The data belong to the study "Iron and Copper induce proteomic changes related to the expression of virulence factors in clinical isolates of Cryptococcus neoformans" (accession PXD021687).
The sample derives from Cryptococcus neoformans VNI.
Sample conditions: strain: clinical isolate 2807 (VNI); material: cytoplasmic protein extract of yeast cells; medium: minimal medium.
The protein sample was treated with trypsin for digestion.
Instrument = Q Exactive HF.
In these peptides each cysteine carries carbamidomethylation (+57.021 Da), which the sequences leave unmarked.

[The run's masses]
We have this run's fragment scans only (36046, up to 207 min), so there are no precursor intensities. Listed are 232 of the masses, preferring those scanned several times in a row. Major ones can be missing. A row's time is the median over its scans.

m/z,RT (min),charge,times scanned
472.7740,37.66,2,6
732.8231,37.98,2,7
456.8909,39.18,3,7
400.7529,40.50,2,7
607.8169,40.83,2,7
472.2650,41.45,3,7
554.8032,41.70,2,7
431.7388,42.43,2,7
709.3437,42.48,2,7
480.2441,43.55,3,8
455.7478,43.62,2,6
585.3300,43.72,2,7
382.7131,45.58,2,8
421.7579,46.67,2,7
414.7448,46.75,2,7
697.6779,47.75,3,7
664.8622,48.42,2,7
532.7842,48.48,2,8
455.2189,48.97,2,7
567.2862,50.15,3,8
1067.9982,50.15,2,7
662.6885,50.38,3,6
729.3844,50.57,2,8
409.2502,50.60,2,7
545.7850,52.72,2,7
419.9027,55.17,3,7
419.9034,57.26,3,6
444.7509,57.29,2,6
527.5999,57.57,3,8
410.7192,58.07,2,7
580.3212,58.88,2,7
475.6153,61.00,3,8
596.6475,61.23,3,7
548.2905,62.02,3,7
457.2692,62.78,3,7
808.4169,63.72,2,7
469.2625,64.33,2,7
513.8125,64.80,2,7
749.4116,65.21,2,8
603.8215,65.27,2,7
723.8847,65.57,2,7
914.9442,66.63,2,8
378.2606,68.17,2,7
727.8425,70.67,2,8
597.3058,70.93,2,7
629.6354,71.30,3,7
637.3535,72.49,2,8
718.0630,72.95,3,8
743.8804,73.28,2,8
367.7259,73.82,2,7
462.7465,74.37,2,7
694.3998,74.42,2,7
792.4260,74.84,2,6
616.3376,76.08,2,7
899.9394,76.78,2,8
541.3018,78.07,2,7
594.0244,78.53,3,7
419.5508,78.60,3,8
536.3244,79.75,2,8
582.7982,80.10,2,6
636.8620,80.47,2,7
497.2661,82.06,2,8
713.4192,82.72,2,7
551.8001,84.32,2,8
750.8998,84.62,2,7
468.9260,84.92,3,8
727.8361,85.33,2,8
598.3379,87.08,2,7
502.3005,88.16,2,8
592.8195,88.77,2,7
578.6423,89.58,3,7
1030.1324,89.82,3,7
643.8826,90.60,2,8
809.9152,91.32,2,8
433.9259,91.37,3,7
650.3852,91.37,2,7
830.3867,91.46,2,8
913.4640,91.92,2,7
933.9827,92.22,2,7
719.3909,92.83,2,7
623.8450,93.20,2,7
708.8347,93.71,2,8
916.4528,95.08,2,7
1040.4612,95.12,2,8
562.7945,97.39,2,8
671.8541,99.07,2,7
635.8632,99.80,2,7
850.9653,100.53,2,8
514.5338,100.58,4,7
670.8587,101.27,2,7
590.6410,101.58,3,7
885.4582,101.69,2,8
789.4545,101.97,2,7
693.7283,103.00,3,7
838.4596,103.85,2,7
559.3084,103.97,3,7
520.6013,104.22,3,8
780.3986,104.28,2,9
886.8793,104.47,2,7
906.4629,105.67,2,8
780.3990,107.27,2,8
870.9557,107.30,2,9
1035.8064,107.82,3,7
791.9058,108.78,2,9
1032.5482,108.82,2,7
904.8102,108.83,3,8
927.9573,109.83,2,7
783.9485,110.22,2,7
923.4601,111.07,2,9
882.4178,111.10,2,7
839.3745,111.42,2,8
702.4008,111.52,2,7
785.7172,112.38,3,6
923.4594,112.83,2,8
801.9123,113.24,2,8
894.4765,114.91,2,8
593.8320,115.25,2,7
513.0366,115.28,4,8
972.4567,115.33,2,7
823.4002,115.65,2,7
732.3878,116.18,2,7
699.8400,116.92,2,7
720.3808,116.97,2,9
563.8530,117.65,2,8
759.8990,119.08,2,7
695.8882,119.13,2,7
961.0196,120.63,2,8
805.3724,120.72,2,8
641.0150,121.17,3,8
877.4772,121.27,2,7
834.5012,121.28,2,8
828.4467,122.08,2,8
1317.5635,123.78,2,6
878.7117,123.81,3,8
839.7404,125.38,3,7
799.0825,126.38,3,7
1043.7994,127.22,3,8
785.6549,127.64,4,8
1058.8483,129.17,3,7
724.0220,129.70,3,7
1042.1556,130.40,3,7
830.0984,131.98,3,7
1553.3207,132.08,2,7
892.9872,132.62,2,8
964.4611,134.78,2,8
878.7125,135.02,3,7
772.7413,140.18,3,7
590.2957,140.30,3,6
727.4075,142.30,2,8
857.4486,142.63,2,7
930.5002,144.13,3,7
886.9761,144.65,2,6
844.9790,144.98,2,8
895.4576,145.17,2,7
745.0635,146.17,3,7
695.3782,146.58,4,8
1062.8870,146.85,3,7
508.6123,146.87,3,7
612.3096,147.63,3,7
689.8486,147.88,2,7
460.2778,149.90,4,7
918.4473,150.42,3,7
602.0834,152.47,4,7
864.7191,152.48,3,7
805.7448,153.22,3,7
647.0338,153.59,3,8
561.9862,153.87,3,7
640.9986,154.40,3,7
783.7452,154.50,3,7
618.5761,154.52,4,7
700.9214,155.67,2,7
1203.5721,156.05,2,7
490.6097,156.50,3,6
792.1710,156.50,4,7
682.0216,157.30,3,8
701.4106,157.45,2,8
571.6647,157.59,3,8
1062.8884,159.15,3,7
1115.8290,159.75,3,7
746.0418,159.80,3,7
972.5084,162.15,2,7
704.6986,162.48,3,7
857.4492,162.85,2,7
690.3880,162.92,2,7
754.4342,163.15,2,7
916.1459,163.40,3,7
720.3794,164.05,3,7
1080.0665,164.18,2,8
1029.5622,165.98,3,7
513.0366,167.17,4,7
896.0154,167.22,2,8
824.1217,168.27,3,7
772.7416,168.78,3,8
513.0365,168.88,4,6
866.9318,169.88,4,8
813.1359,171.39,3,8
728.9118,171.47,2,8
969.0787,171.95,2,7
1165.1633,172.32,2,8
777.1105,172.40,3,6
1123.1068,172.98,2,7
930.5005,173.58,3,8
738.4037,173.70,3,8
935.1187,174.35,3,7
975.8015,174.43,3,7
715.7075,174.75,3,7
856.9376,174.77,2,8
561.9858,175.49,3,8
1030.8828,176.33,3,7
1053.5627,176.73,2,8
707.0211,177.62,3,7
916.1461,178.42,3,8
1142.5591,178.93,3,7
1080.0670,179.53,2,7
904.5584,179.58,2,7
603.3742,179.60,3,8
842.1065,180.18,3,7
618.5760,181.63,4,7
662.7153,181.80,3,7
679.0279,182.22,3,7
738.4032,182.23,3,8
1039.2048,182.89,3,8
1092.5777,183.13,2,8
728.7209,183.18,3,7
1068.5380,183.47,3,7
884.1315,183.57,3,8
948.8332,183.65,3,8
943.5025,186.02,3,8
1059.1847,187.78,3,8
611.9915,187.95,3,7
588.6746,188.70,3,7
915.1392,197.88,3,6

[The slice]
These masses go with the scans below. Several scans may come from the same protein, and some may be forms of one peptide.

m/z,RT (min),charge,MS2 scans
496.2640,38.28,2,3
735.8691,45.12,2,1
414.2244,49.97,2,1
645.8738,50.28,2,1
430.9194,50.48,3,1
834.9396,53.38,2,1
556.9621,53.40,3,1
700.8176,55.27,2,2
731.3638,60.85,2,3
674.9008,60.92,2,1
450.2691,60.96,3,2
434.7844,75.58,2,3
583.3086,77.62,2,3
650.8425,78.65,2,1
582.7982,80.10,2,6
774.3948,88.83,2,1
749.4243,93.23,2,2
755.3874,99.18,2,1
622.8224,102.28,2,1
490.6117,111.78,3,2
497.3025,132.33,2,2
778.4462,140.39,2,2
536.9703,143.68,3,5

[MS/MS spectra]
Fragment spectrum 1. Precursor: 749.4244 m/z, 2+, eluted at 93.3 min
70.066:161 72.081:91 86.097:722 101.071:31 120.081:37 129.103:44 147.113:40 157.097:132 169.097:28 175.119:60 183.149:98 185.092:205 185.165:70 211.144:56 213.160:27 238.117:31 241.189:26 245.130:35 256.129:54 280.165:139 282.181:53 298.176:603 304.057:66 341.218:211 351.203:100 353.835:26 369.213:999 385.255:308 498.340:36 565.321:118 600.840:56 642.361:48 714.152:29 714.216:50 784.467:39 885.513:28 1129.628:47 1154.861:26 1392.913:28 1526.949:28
Best match: SPIAPFTGQTIPLR
Confidence: almost certain
Protein: uracil phosphoribosyltransferase (CNAG_02344, J9VUW0)
Fragment matches: 70.066 is Imm-P; 86.097 is Imm-L/I; 101.071 is Imm-Q; 120.081 is Imm-F; 157.097 is a2; 169.097 is internal-AP; 175.119 is y1; 183.149 is internal-PI-CO; 185.092 is b2; 211.144 is internal-PI; 245.130 is internal-PF; 280.165 is b3-H2O; 282.181 is internal-PIA; 298.176 is b3; 341.218 is a4; 351.203 is b4-H2O; 369.213 is b4; 385.255 is y3; 498.340 is y4; 565.321 is y10++; 600.840 is y11++; 784.467 is y7; 885.513 is y8; 1129.628 is y10

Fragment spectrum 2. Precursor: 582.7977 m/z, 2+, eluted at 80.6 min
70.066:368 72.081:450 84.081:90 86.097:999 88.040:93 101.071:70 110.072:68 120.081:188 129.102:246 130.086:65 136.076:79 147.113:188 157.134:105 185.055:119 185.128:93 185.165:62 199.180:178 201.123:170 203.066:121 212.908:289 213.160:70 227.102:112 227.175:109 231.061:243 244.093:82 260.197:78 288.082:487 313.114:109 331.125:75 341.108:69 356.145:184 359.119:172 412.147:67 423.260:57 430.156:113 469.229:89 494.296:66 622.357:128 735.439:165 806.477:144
Best match: DDGAAIQAYLK
Confidence: almost certain
Protein: Glutaredoxin (CNAG_01005, J9VKY5)
Fragment matches: 84.081 is Imm-K-NH3; 86.097 is Imm-L/I; 88.040 is a1; 101.071 is Imm-Q; 129.102 is y1-H2O; 130.086 is y1-NH3; 136.076 is Imm-Y; 147.113 is y1; 157.134 is internal-AI-CO; 185.128 is internal-AI; 203.066 is a2; 231.061 is b2; 244.093 is internal-DGA; 260.197 is y2; 288.082 is b3; 331.125 is a4; 341.108 is b4-H2O; 359.119 is b4; 412.147 is b5-H2O; 423.260 is y3; 430.156 is b5; 494.296 is y4; 622.357 is y5; 735.439 is y6; 806.477 is y7

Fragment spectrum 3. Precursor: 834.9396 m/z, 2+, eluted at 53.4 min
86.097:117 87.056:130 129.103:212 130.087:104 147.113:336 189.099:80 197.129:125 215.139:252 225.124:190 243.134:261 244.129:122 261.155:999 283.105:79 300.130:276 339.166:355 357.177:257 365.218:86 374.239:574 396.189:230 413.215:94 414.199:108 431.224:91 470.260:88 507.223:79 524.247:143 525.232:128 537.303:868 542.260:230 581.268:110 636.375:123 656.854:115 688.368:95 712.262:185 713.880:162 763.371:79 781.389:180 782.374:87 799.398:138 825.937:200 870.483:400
Best match: ELNGQGTVPHVYINK
Confidence: almost certain
Protein: Glutaredoxin (CNAG_01005, J9VKY5)
Fragment matches: 86.097 is Imm-L/I; 87.056 is Imm-N; 129.103 is y1-H2O; 130.087 is y1-NH3; 147.113 is y1; 197.129 is internal-VP; 215.139 is a2; 225.124 is b2-H2O; 243.134 is b2; 244.129 is y2-NH3; 261.155 is y2; 300.130 is internal-NGQ; 339.166 is b3-H2O; 357.177 is b3; 374.239 is y3; 396.189 is b4-H2O; 413.215 is internal-LNGQ; 414.199 is b4; 524.247 is b5-H2O; 525.232 is b5-NH3; 537.303 is y4; 542.260 is b5; 581.268 is b6-H2O; 636.375 is y5; 656.854 is y12++; 713.880 is y13++; 781.389 is b8-H2O; 782.374 is b8-NH3; 799.398 is b8; 825.937 is precursor-H2O++; 870.483 is y7

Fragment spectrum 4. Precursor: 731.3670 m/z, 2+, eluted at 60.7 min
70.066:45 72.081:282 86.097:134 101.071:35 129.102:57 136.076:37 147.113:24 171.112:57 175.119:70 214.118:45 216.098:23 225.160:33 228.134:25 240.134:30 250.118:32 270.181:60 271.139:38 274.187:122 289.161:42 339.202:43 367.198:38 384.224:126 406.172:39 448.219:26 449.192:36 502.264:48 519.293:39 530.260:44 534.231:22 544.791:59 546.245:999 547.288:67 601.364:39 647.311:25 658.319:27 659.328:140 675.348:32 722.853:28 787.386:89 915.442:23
Best match: not identified

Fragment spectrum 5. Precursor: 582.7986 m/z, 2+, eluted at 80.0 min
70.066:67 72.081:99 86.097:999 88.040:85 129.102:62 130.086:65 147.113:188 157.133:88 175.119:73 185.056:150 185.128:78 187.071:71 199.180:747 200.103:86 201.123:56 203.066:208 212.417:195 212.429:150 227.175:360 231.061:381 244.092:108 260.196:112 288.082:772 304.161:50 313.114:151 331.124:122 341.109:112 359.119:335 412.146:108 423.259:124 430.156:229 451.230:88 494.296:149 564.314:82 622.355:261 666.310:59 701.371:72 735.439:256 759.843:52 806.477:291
Same precursor as scan 2. Shared peaks include scan 2's b5, y1, y2, y3, y4, y5, y6 and y7.
Best match: DDGAAIQAYLK
Confidence: almost certain
Protein: Glutaredoxin (CNAG_01005, J9VKY5)
Fragment matches: 86.097 is Imm-L/I; 88.040 is a1; 129.102 is y1-H2O; 130.086 is y1-NH3; 147.113 is y1; 157.133 is internal-AI-CO; 185.128 is internal-AI; 200.103 is internal-QA; 203.066 is a2; 231.061 is b2; 244.092 is internal-DGA; 260.196 is y2; 288.082 is b3; 331.124 is a4; 341.109 is b4-H2O; 359.119 is b4; 412.146 is b5-H2O; 423.259 is y3; 430.156 is b5; 494.296 is y4; 622.355 is y5; 735.439 is y6; 806.477 is y7

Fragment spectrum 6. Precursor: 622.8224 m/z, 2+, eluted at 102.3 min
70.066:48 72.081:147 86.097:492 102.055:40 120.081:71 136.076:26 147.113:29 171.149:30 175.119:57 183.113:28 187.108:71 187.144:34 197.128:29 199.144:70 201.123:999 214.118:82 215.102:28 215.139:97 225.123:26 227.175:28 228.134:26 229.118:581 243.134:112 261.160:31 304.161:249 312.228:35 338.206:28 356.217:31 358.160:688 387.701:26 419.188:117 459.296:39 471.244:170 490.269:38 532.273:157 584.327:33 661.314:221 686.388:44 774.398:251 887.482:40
Best match: DIEILELDER
Confidence: almost certain
Protein: Glutaredoxin (CNAG_01005, J9VKY5)
Fragment matches: 86.097 is Imm-L/I; 102.055 is Imm-E; 175.119 is y1; 201.123 is a2; 215.139 is internal-IE-CO; 225.123 is internal-IE-H2O; 227.175 is internal-IL; 229.118 is b2; 243.134 is internal-IE; 304.161 is y2; 338.206 is internal-IEI-H2O; 356.217 is internal-IEI; 358.160 is b3; 387.701 is y6++; 419.188 is y3; 471.244 is b4; 532.273 is y4; 584.327 is b5; 661.314 is y5; 774.398 is y6; 887.482 is y7

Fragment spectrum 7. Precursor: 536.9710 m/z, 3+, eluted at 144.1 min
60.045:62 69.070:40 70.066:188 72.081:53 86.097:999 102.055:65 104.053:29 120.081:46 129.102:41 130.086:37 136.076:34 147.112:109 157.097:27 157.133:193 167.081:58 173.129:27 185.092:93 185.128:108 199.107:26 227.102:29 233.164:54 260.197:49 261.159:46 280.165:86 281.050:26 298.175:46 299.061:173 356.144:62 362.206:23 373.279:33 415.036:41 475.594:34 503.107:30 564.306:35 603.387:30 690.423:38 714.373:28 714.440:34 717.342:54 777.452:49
Best match: unknown

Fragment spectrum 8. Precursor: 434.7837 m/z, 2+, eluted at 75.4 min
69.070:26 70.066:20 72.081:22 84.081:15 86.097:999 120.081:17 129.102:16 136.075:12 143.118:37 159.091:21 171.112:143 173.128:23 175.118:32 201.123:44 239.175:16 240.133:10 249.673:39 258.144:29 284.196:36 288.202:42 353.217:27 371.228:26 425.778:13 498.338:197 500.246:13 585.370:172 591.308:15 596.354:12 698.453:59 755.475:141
Best match: IGLSPILR
Confidence: almost certain
Protein: uracil phosphoribosyltransferase (CNAG_02344, J9VUW0)
Fragment matches: 70.066 is Imm-P; 86.097 is Imm-L/I; 143.118 is a2; 171.112 is b2; 173.128 is internal-LS-CO; 175.118 is y1; 201.123 is internal-LS; 240.133 is internal-GLS-H2O; 249.673 is y4++; 258.144 is internal-GLS; 284.196 is b3; 288.202 is y2; 353.217 is b4-H2O; 371.228 is b4; 425.778 is precursor-H2O++; 498.338 is y4; 585.370 is y5; 698.453 is y6; 755.475 is y7

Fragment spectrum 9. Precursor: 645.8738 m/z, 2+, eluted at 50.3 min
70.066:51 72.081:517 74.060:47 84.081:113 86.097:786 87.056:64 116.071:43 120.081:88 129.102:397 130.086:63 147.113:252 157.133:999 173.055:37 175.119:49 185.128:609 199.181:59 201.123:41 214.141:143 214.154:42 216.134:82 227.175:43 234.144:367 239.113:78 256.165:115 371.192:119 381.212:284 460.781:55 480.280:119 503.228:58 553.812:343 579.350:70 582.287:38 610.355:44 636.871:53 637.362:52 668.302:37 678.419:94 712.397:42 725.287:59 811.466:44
Best match: AIADNKVVVFSK
Confidence: almost certain
Protein: Glutaredoxin (CNAG_01005, J9VKY5)
Fragment matches: 72.081 is Imm-V; 84.081 is Imm-K-NH3; 86.097 is Imm-L/I; 87.056 is Imm-N; 120.081 is Imm-F; 129.102 is y1-H2O; 130.086 is y1-NH3; 147.113 is y1; 157.133 is a2; 185.128 is b2; 216.134 is y2-H2O; 234.144 is y2; 256.165 is b3; 371.192 is b4; 381.212 is y3; 460.781 is y8++; 480.280 is y4; 553.812 is y10++; 579.350 is y5; 610.355 is y11++; 636.871 is precursor-H2O++; 637.362 is precursor-NH3++; 678.419 is y6; 712.397 is b7; 811.466 is b8

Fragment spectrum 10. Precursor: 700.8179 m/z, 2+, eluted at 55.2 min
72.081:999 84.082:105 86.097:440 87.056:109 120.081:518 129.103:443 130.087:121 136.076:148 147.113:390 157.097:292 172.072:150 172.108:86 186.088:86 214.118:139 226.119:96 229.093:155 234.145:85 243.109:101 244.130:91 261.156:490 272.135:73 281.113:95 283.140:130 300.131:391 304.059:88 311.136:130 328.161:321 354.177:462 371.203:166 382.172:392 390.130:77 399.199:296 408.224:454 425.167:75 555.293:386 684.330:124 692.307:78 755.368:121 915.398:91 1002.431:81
Best match: VGGNASCAEFFNK
Confidence: almost certain
Protein: ADP-ribosylation factor GTPase-activating protein 2/3 (CNAG_05314, J9VMB5)
Fragment matches: 72.081 is Imm-V; 84.082 is Imm-K-NH3; 87.056 is Imm-N; 120.081 is Imm-F; 129.103 is a2; 130.087 is y1-NH3; 147.113 is y1; 157.097 is b2; 172.072 is internal-GN; 186.088 is internal-NA; 214.118 is b3; 229.093 is internal-GGN; 243.109 is internal-GNA; 244.130 is y2-NH3; 261.156 is y2; 300.131 is internal-GGNA; 311.136 is b4-NH3; 328.161 is b4; 371.203 is a5; 382.172 is b5-NH3; 399.199 is b5; 408.224 is y3; 555.293 is y4; 684.330 is y5; 692.307 is precursor-NH3++; 755.368 is y6; 915.398 is y7; 1002.431 is y8

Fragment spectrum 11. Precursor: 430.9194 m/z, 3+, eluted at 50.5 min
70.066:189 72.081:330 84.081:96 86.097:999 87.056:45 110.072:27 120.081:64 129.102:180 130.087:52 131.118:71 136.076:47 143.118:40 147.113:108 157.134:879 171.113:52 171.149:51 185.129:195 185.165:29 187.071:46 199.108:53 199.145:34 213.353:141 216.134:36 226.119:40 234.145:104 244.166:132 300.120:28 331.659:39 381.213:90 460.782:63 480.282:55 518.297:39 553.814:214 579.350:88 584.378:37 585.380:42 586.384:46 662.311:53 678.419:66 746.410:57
The same neutral mass as scan 9, in a different charge state and at about the same time. The peaks in common include that scan's y1, y2, y3, y4, y5, y6, y8++ and y10++.
Best match: AIADNKVVVFSK
Confidence: almost certain
Protein: Glutaredoxin (CNAG_01005, J9VKY5)
Fragment matches: 72.081 is Imm-V; 84.081 is Imm-K-NH3; 86.097 is Imm-L/I; 87.056 is Imm-N; 120.081 is Imm-F; 129.102 is y1-H2O; 130.087 is y1-NH3; 147.113 is y1; 157.134 is a2; 171.149 is internal-VV-CO; 185.129 is b2; 187.071 is internal-AD; 199.145 is internal-VV; 216.134 is y2-H2O; 234.145 is y2; 381.213 is y3; 460.782 is y8++; 480.282 is y4; 518.297 is y9++; 553.814 is y10++; 579.350 is y5; 678.419 is y6

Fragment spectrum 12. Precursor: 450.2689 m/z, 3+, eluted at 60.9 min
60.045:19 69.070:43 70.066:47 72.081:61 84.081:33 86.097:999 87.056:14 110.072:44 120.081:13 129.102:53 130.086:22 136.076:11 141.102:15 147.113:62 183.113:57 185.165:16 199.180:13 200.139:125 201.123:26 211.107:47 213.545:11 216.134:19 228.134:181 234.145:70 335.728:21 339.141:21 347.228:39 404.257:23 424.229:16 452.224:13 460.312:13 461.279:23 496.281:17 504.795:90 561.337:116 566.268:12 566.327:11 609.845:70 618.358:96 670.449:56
Best match: INISNHPLILSK
Confidence: almost certain
Protein: uracil phosphoribosyltransferase (CNAG_02344, J9VUW0)
Fragment matches: 60.045 is Imm-S; 70.066 is Imm-P; 84.081 is Imm-K-NH3; 86.097 is Imm-L/I; 87.056 is Imm-N; 110.072 is Imm-H; 129.102 is y1-H2O; 130.086 is y1-NH3; 147.113 is y1; 183.113 is internal-IS-H2O; 200.139 is a2; 201.123 is internal-IS; 211.107 is b2-NH3; 216.134 is y2-H2O; 228.134 is b2; 234.145 is y2; 335.728 is y6++; 339.141 is internal-SNH; 347.228 is y3; 404.257 is y7++; 452.224 is internal-ISNH; 460.312 is y4; 461.279 is y8++; 496.281 is y9-NH3++; 504.795 is y9++; 561.337 is y10++; 609.845 is y11-NH3++; 618.358 is y11++; 670.449 is y6

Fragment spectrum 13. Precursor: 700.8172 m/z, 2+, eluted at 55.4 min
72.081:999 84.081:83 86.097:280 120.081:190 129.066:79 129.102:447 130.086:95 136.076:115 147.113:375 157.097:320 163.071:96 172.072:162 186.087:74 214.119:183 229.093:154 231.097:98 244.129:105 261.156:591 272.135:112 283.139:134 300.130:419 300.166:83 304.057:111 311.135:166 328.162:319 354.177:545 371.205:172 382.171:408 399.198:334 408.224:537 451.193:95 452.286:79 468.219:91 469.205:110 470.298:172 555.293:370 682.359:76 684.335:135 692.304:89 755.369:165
Same precursor as scan 10 and at about the same time. The peaks in common include that scan's b4, b5, y1, y2, y3, y4, y5 and y6.
Best match: VGGNASCAEFFNK
Confidence: almost certain
Protein: ADP-ribosylation factor GTPase-activating protein 2/3 (CNAG_05314, J9VMB5)
Fragment matches: 72.081 is Imm-V; 84.081 is Imm-K-NH3; 120.081 is Imm-F; 129.102 is a2; 130.086 is y1-NH3; 147.113 is y1; 157.097 is b2; 172.072 is internal-GN; 186.087 is internal-NA; 214.119 is b3; 229.093 is internal-GGN; 244.129 is y2-NH3; 261.156 is y2; 300.130 is internal-GGNA; 300.166 is a4; 311.135 is b4-NH3; 328.162 is b4; 371.205 is a5; 382.171 is b5-NH3; 399.198 is b5; 408.224 is y3; 468.219 is b6-H2O; 469.205 is b6-NH3; 555.293 is y4; 684.335 is y5; 692.304 is precursor-NH3++; 755.369 is y6

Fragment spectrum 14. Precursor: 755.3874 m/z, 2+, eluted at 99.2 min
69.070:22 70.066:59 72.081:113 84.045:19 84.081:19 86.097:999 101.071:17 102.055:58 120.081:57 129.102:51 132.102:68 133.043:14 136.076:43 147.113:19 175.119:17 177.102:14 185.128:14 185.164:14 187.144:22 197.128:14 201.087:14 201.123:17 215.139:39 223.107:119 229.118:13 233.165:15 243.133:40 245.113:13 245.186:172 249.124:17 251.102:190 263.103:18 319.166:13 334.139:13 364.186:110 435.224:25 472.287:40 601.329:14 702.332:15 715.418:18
Best match: SYLAEDTKDIEIL
Confidence: about even
Protein: Glutaredoxin (CNAG_01005, J9VKY5), if the peptide is right
Fragment matches: 84.045 is Imm-E-H2O; 84.081 is Imm-K-NH3; 86.097 is Imm-L/I; 102.055 is Imm-E; 132.102 is y1; 136.076 is Imm-Y; 185.128 is internal-LA; 201.087 is internal-AE; 201.123 is internal-DI-CO; 215.139 is internal-IE-CO; 223.107 is a2; 229.118 is internal-DI; 243.133 is internal-IE; 245.186 is y2; 251.102 is b2; 364.186 is b3; 435.224 is b4

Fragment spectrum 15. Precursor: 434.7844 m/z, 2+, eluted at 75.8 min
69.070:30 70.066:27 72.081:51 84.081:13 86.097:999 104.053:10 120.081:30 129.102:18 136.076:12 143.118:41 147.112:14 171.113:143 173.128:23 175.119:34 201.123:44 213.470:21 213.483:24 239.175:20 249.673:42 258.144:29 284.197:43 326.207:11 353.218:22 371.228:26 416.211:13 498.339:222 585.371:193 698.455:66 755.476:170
Same precursor as scan 8 and at about the same time. The peaks in common include that scan's b3, b4, y1, y4, y4++, y5, y6 and y7.
Best match: IGLSPILR
Confidence: almost certain
Protein: uracil phosphoribosyltransferase (CNAG_02344, J9VUW0)
Fragment matches: 70.066 is Imm-P; 86.097 is Imm-L/I; 143.118 is a2; 171.113 is b2; 173.128 is internal-LS-CO; 175.119 is y1; 201.123 is internal-LS; 249.673 is y4++; 258.144 is internal-GLS; 284.197 is b3; 353.218 is b4-H2O; 371.228 is b4; 498.339 is y4; 585.371 is y5; 698.455 is y6; 755.476 is y7

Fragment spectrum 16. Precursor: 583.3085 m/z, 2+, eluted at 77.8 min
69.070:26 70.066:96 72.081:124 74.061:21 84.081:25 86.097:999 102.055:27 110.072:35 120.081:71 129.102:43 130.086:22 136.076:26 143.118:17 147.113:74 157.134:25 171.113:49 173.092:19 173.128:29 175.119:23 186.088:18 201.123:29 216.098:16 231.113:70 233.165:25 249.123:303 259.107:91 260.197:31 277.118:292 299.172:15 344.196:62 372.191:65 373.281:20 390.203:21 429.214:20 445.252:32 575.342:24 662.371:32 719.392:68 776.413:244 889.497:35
Best match: EFIGGSSDLLK
Confidence: almost certain
Protein: Glutaredoxin (CNAG_01005, J9VKY5)
Fragment matches: 84.081 is Imm-K-NH3; 86.097 is Imm-L/I; 102.055 is a1; 120.081 is Imm-F; 129.102 is y1-H2O; 130.086 is y1-NH3; 143.118 is internal-IG-CO; 147.113 is y1; 171.113 is internal-IG; 249.123 is a2; 259.107 is b2-H2O; 260.197 is y2; 277.118 is b2; 372.191 is b3-H2O; 373.281 is y3; 390.203 is b3; 429.214 is b4-H2O; 445.252 is y9++; 575.342 is y5; 662.371 is y6; 719.392 is y7; 776.413 is y8; 889.497 is y9

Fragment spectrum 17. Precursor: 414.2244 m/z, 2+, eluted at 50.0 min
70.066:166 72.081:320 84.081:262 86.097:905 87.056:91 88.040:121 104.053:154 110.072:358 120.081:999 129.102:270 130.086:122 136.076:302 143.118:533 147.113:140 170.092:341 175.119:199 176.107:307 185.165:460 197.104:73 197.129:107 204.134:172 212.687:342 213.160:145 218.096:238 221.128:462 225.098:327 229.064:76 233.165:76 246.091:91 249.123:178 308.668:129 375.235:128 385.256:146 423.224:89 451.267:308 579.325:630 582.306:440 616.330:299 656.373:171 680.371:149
Best match: FTGFVTR
Confidence: highly likely
Protein: Chromosome transmission fidelity protein 4 (CNAG_04662, J9W0I2)
Fragment matches: 72.081 is Imm-V; 120.081 is Imm-F; 175.119 is y1; 221.128 is a2; 249.123 is b2; 375.235 is y3; 579.325 is y5; 680.371 is y6

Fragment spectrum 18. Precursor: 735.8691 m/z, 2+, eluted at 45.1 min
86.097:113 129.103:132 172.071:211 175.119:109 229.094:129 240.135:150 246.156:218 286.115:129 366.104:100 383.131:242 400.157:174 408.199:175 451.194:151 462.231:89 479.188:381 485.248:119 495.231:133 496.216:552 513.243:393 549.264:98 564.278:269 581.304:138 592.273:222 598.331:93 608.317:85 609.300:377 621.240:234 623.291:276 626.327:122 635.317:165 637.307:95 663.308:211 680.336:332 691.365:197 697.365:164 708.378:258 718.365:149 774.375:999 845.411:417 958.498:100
Best match: NGGGNLLAPQSTDAR
Confidence: almost certain
Protein: ADP-ribosylation factor GTPase-activating protein 2/3 (CNAG_05314, J9VMB5)
Fragment matches: 86.097 is Imm-L/I; 172.071 is b2; 175.119 is y1; 229.094 is b3; 246.156 is y2; 286.115 is b4; 383.131 is b5-NH3; 400.157 is b5; 462.231 is y4; 485.248 is a6; 495.231 is b6-H2O; 496.216 is b6-NH3; 513.243 is b6; 549.264 is y5; 598.331 is a7; 608.317 is b7-H2O; 609.300 is b7-NH3; 626.327 is b7; 680.336 is b8-NH3; 697.365 is b8; 774.375 is y7; 845.411 is y8; 958.498 is y9

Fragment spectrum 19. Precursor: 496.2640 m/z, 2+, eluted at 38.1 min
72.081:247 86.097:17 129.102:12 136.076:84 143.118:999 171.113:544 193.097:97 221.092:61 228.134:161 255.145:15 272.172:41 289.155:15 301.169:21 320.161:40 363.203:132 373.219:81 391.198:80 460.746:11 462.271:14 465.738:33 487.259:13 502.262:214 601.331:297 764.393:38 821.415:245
Best match: no reliable match

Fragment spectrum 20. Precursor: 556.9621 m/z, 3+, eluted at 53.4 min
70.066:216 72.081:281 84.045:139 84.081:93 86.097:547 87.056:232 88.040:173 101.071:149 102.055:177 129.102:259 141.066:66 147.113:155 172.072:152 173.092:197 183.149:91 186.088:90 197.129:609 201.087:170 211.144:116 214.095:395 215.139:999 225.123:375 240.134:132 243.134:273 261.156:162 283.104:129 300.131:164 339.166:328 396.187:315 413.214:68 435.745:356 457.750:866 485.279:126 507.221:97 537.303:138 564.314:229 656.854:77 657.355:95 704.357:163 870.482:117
Same neutral mass as scan 3, at another charge and at about the same time. The peaks in common include that scan's b2, y1, y2, y4, y7 and y12++.
Best match: ELNGQGTVPHVYINK
Confidence: almost certain
Protein: Glutaredoxin (CNAG_01005, J9VKY5)
Fragment matches: 70.066 is Imm-P; 72.081 is Imm-V; 84.045 is Imm-E-H2O; 84.081 is Imm-K-NH3; 86.097 is Imm-L/I; 87.056 is Imm-N; 101.071 is Imm-Q; 102.055 is a1; 129.102 is y1-H2O; 147.113 is y1; 172.072 is internal-NG; 186.088 is internal-GQ; 197.129 is internal-VP; 215.139 is a2; 225.123 is b2-H2O; 243.134 is b2; 261.156 is y2; 300.131 is internal-NGQ; 339.166 is b3-H2O; 396.187 is b4-H2O; 413.214 is internal-LNGQ; 435.745 is y7++; 485.279 is y8++; 537.303 is y4; 564.314 is y10++; 656.854 is y12++; 657.355 is y12++ isotope; 870.482 is y7

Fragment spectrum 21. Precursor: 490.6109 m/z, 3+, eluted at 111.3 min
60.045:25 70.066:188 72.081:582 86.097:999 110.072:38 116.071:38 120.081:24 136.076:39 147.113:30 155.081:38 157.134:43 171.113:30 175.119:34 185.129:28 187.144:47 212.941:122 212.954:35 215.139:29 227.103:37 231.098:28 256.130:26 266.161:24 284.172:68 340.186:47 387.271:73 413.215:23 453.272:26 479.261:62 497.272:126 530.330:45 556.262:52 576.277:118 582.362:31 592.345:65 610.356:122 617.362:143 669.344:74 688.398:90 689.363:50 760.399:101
Best match: no reliable match

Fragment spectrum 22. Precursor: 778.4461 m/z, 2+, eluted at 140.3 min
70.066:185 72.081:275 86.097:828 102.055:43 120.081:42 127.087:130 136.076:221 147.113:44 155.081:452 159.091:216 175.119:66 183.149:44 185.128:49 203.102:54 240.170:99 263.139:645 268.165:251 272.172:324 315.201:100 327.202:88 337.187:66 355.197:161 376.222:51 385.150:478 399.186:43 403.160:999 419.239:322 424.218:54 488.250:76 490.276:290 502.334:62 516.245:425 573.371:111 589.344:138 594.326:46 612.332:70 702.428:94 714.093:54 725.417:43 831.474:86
Best match: not identified

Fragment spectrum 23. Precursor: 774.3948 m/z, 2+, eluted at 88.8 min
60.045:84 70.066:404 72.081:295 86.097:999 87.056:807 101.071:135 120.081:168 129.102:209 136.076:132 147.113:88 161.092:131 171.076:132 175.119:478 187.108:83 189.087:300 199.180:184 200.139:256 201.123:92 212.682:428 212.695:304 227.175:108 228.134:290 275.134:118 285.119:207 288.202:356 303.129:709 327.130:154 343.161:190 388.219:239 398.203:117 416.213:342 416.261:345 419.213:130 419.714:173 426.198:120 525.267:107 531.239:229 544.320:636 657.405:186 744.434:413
Best match: STNLDSWSIQQLR
Confidence: almost certain
Protein: ADP-ribosylation factor GTPase-activating protein 2/3 (CNAG_05314, J9VMB5)
Fragment matches: 60.045 is a1; 86.097 is Imm-L/I; 87.056 is Imm-N; 101.071 is Imm-Q; 161.092 is a2; 171.076 is b2-H2O; 175.119 is y1; 189.087 is b2; 200.139 is internal-NL-CO; 201.123 is internal-SI; 228.134 is internal-NL; 275.134 is a3; 285.119 is b3-H2O; 288.202 is y2; 303.129 is b3; 343.161 is internal-NLD; 388.219 is a4; 398.203 is b4-H2O; 416.213 is b4; 416.261 is y3; 531.239 is b5; 544.320 is y4; 657.405 is y5; 744.434 is y6

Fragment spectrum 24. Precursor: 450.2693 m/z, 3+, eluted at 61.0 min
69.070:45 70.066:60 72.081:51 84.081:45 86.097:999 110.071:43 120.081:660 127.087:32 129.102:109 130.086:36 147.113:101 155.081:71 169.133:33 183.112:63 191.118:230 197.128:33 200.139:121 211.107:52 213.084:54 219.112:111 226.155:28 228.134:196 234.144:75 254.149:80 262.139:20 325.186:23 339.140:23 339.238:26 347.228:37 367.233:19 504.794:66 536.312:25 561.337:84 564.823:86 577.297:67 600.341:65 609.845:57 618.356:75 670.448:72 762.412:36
Same precursor as scan 12 and at about the same time. The peaks in common include that scan's b2, y1, y2, y3, y6, y9++, y10++ and y11++.
Best match: INISNHPLILSK
Confidence: almost certain
Protein: uracil phosphoribosyltransferase (CNAG_02344, J9VUW0)
Fragment matches: 70.066 is Imm-P; 84.081 is Imm-K-NH3; 86.097 is Imm-L/I; 110.071 is Imm-H; 129.102 is y1-H2O; 130.086 is y1-NH3; 147.113 is y1; 200.139 is a2; 211.107 is b2-NH3; 228.134 is b2; 234.144 is y2; 339.140 is internal-SNH; 347.228 is y3; 504.794 is y9++; 561.337 is y10++; 609.845 is y11-NH3++; 618.356 is y11++; 670.448 is y6

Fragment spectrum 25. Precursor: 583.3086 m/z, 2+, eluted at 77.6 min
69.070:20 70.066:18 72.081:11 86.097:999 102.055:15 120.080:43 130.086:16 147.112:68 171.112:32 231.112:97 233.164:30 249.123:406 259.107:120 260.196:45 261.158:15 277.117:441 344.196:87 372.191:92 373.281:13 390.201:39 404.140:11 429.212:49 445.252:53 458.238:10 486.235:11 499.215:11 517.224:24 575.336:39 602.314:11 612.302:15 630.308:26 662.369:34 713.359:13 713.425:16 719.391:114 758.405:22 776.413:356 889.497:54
Same precursor as scan 16 and at about the same time. Recurring here: scan 16's y2, y3, y5, y6, y7, y8, y9 and y9++.
Best match: EFIGGSSDLLK
Confidence: almost certain
Protein: Glutaredoxin (CNAG_01005, J9VKY5)
Fragment matches: 86.097 is Imm-L/I; 102.055 is a1; 120.080 is Imm-F; 130.086 is y1-NH3; 147.112 is y1; 171.112 is internal-IG; 233.164 is internal-FI-CO; 249.123 is a2; 259.107 is b2-H2O; 260.196 is y2; 261.158 is internal-FI; 277.117 is b2; 372.191 is b3-H2O; 373.281 is y3; 390.201 is b3; 429.212 is b4-H2O; 445.252 is y9++; 486.235 is b5-H2O; 575.336 is y5; 662.369 is y6; 719.391 is y7; 758.405 is y8-H2O; 776.413 is y8; 889.497 is y9

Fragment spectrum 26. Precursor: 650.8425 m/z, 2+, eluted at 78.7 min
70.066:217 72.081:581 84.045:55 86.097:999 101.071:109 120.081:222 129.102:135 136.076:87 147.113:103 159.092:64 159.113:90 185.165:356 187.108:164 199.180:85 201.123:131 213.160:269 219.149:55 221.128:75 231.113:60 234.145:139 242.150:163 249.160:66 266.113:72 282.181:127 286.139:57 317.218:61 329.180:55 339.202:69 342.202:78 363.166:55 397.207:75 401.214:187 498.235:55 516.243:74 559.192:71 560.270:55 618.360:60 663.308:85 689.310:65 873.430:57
Best match: VSLQAIEYYSK
Confidence: almost certain
Protein: uracil phosphoribosyltransferase (CNAG_02344, J9VUW0)
Fragment matches: 72.081 is Imm-V; 84.045 is Imm-E-H2O; 86.097 is Imm-L/I; 101.071 is Imm-Q; 129.102 is y1-H2O; 136.076 is Imm-Y; 147.113 is y1; 159.113 is a2; 187.108 is b2; 201.123 is internal-SL; 234.145 is y2; 242.150 is internal-LQ; 282.181 is b3-H2O; 329.180 is internal-SLQ; 397.207 is y3; 560.270 is y4; 689.310 is y5; 873.430 is y7

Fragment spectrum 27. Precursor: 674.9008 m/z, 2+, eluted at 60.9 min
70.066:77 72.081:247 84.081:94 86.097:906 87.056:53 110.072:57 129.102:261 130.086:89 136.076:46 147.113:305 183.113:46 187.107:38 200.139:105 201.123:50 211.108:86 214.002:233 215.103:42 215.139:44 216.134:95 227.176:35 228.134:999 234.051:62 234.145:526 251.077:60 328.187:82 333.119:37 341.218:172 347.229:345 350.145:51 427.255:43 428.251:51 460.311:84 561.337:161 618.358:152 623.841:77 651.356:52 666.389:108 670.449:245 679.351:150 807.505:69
The same neutral mass as scan 24, in a different charge state and at about the same time. Recurring here: scan 24's b2, y1, y2, y3, y6, y10++ and y11++.
Best match: INISNHPLILSK
Confidence: almost certain
Protein: uracil phosphoribosyltransferase (CNAG_02344, J9VUW0)
Fragment matches: 70.066 is Imm-P; 84.081 is Imm-K-NH3; 86.097 is Imm-L/I; 87.056 is Imm-N; 110.072 is Imm-H; 129.102 is y1-H2O; 130.086 is y1-NH3; 147.113 is y1; 183.113 is internal-IS-H2O; 200.139 is a2; 201.123 is internal-IS; 211.108 is b2-NH3; 216.134 is y2-H2O; 227.176 is internal-LI; 228.134 is b2; 234.145 is y2; 341.218 is b3; 347.229 is y3; 428.251 is b4; 460.311 is y4; 561.337 is y10++; 618.358 is y11++; 651.356 is a6; 666.389 is precursor-NH3++; 670.449 is y6; 679.351 is b6; 807.505 is y7

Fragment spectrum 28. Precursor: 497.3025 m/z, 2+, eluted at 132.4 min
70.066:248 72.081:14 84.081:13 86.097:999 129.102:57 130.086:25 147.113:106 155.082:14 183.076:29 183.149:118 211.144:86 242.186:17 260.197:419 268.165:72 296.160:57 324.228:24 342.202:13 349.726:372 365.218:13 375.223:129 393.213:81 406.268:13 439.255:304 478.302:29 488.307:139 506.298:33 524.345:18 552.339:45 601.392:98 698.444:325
Best match: RQKSPHIK
Confidence: less likely
Protein: Uncharacterized protein (CNAG_05006, J9VLE3), if the peptide is right
Fragment matches: 70.066 is Imm-P; 84.081 is Imm-K-NH3; 86.097 is Imm-L/I; 129.102 is y1-H2O; 130.086 is y1-NH3; 147.113 is y1; 242.186 is y2-H2O; 260.197 is y2

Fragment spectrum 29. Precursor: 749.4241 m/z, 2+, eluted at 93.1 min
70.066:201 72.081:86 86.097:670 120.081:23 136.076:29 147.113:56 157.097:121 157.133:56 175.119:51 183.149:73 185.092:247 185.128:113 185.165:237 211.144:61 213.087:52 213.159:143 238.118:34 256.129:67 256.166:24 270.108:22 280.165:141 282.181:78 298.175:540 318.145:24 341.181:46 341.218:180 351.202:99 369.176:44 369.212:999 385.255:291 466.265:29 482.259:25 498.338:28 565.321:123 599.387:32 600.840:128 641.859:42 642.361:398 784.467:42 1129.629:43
Same precursor as scan 1 and at about the same time. The peaks in common include that scan's b4, y1, y3, y4, y7, y10, y10++ and y11++.
Best match: SPIAPFTGQTIPLR
Confidence: almost certain
Protein: uracil phosphoribosyltransferase (CNAG_02344, J9VUW0)
Fragment matches: 70.066 is Imm-P; 86.097 is Imm-L/I; 120.081 is Imm-F; 157.097 is a2; 157.133 is internal-IA-CO; 175.119 is y1; 183.149 is internal-PI-CO; 185.092 is b2; 185.128 is internal-IA; 211.144 is internal-PI; 280.165 is b3-H2O; 282.181 is internal-PIA; 298.175 is b3; 341.218 is a4; 351.202 is b4-H2O; 369.212 is b4; 385.255 is y3; 466.265 is b5; 498.338 is y4; 565.321 is y10++; 599.387 is y5; 600.840 is y11++; 784.467 is y7; 1129.629 is y10

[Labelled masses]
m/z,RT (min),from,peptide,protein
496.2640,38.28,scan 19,no label,-
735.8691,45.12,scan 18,NGGGNLLAPQSTDAR,ADP-ribosylation factor GTPase-activating protein 2/3 (J9VMB5)
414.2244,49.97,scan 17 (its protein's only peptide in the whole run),FTGFVTR,Chromosome transmission fidelity protein 4 (J9W0I2) (rests on one peptide)
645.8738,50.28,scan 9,AIADNKVVVFSK,Glutaredoxin (J9VKY5)
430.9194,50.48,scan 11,AIADNKVVVFSK,Glutaredoxin (J9VKY5)
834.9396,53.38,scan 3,ELNGQGTVPHVYINK,Glutaredoxin (J9VKY5)
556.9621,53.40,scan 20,ELNGQGTVPHVYINK,Glutaredoxin (J9VKY5)
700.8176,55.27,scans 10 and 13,VGGNASCAEFFNK,ADP-ribosylation factor GTPase-activating protein 2/3 (J9VMB5)
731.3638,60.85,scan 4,no label,-
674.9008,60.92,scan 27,INISNHPLILSK,uracil phosphoribosyltransferase (J9VUW0)
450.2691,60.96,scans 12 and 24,INISNHPLILSK,uracil phosphoribosyltransferase (J9VUW0)
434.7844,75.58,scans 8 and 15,IGLSPILR,uracil phosphoribosyltransferase (J9VUW0)
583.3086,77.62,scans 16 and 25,EFIGGSSDLLK,Glutaredoxin (J9VKY5)
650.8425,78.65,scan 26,VSLQAIEYYSK,uracil phosphoribosyltransferase (J9VUW0)
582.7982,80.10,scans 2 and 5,DDGAAIQAYLK,Glutaredoxin (J9VKY5)
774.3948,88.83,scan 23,STNLDSWSIQQLR,ADP-ribosylation factor GTPase-activating protein 2/3 (J9VMB5)
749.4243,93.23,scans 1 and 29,SPIAPFTGQTIPLR,uracil phosphoribosyltransferase (J9VUW0)
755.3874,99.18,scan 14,SYLAEDTKDIEIL (only a guess),"Glutaredoxin (J9VKY5), if the peptide is right"
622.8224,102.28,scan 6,DIEILELDER,Glutaredoxin (J9VKY5)
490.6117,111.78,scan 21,no label,-
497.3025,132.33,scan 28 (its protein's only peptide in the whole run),RQKSPHIK (only a guess),"Uncharacterized protein (J9VLE3), if the peptide is right (rests on one peptide)"
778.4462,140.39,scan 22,no label,-
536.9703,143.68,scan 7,no label,-

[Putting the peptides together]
- Scans 1, 8, 12, 15, 24, 26, 27 and 29: 4 peptides of uracil phosphoribosyltransferase (CNAG_02344, J9VUW0). These scans cover residues 4-15, 58-79 and 107-117 of its 213 residues.
- Scans 2, 3, 5, 6, 9, 11, 16, 20 and 25: 5 peptides of Glutaredoxin (CNAG_01005, J9VKY5). These scans cover residues 54-65 and 84-130 of its 146 residues. Scan 14 may belong here too.
- Scans 10, 13, 18 and 23: 3 peptides of ADP-ribosylation factor GTPase-activating protein 2/3 (CNAG_05314, J9VMB5). These scans cover residues 63-75 and 79-106 of its 477 residues.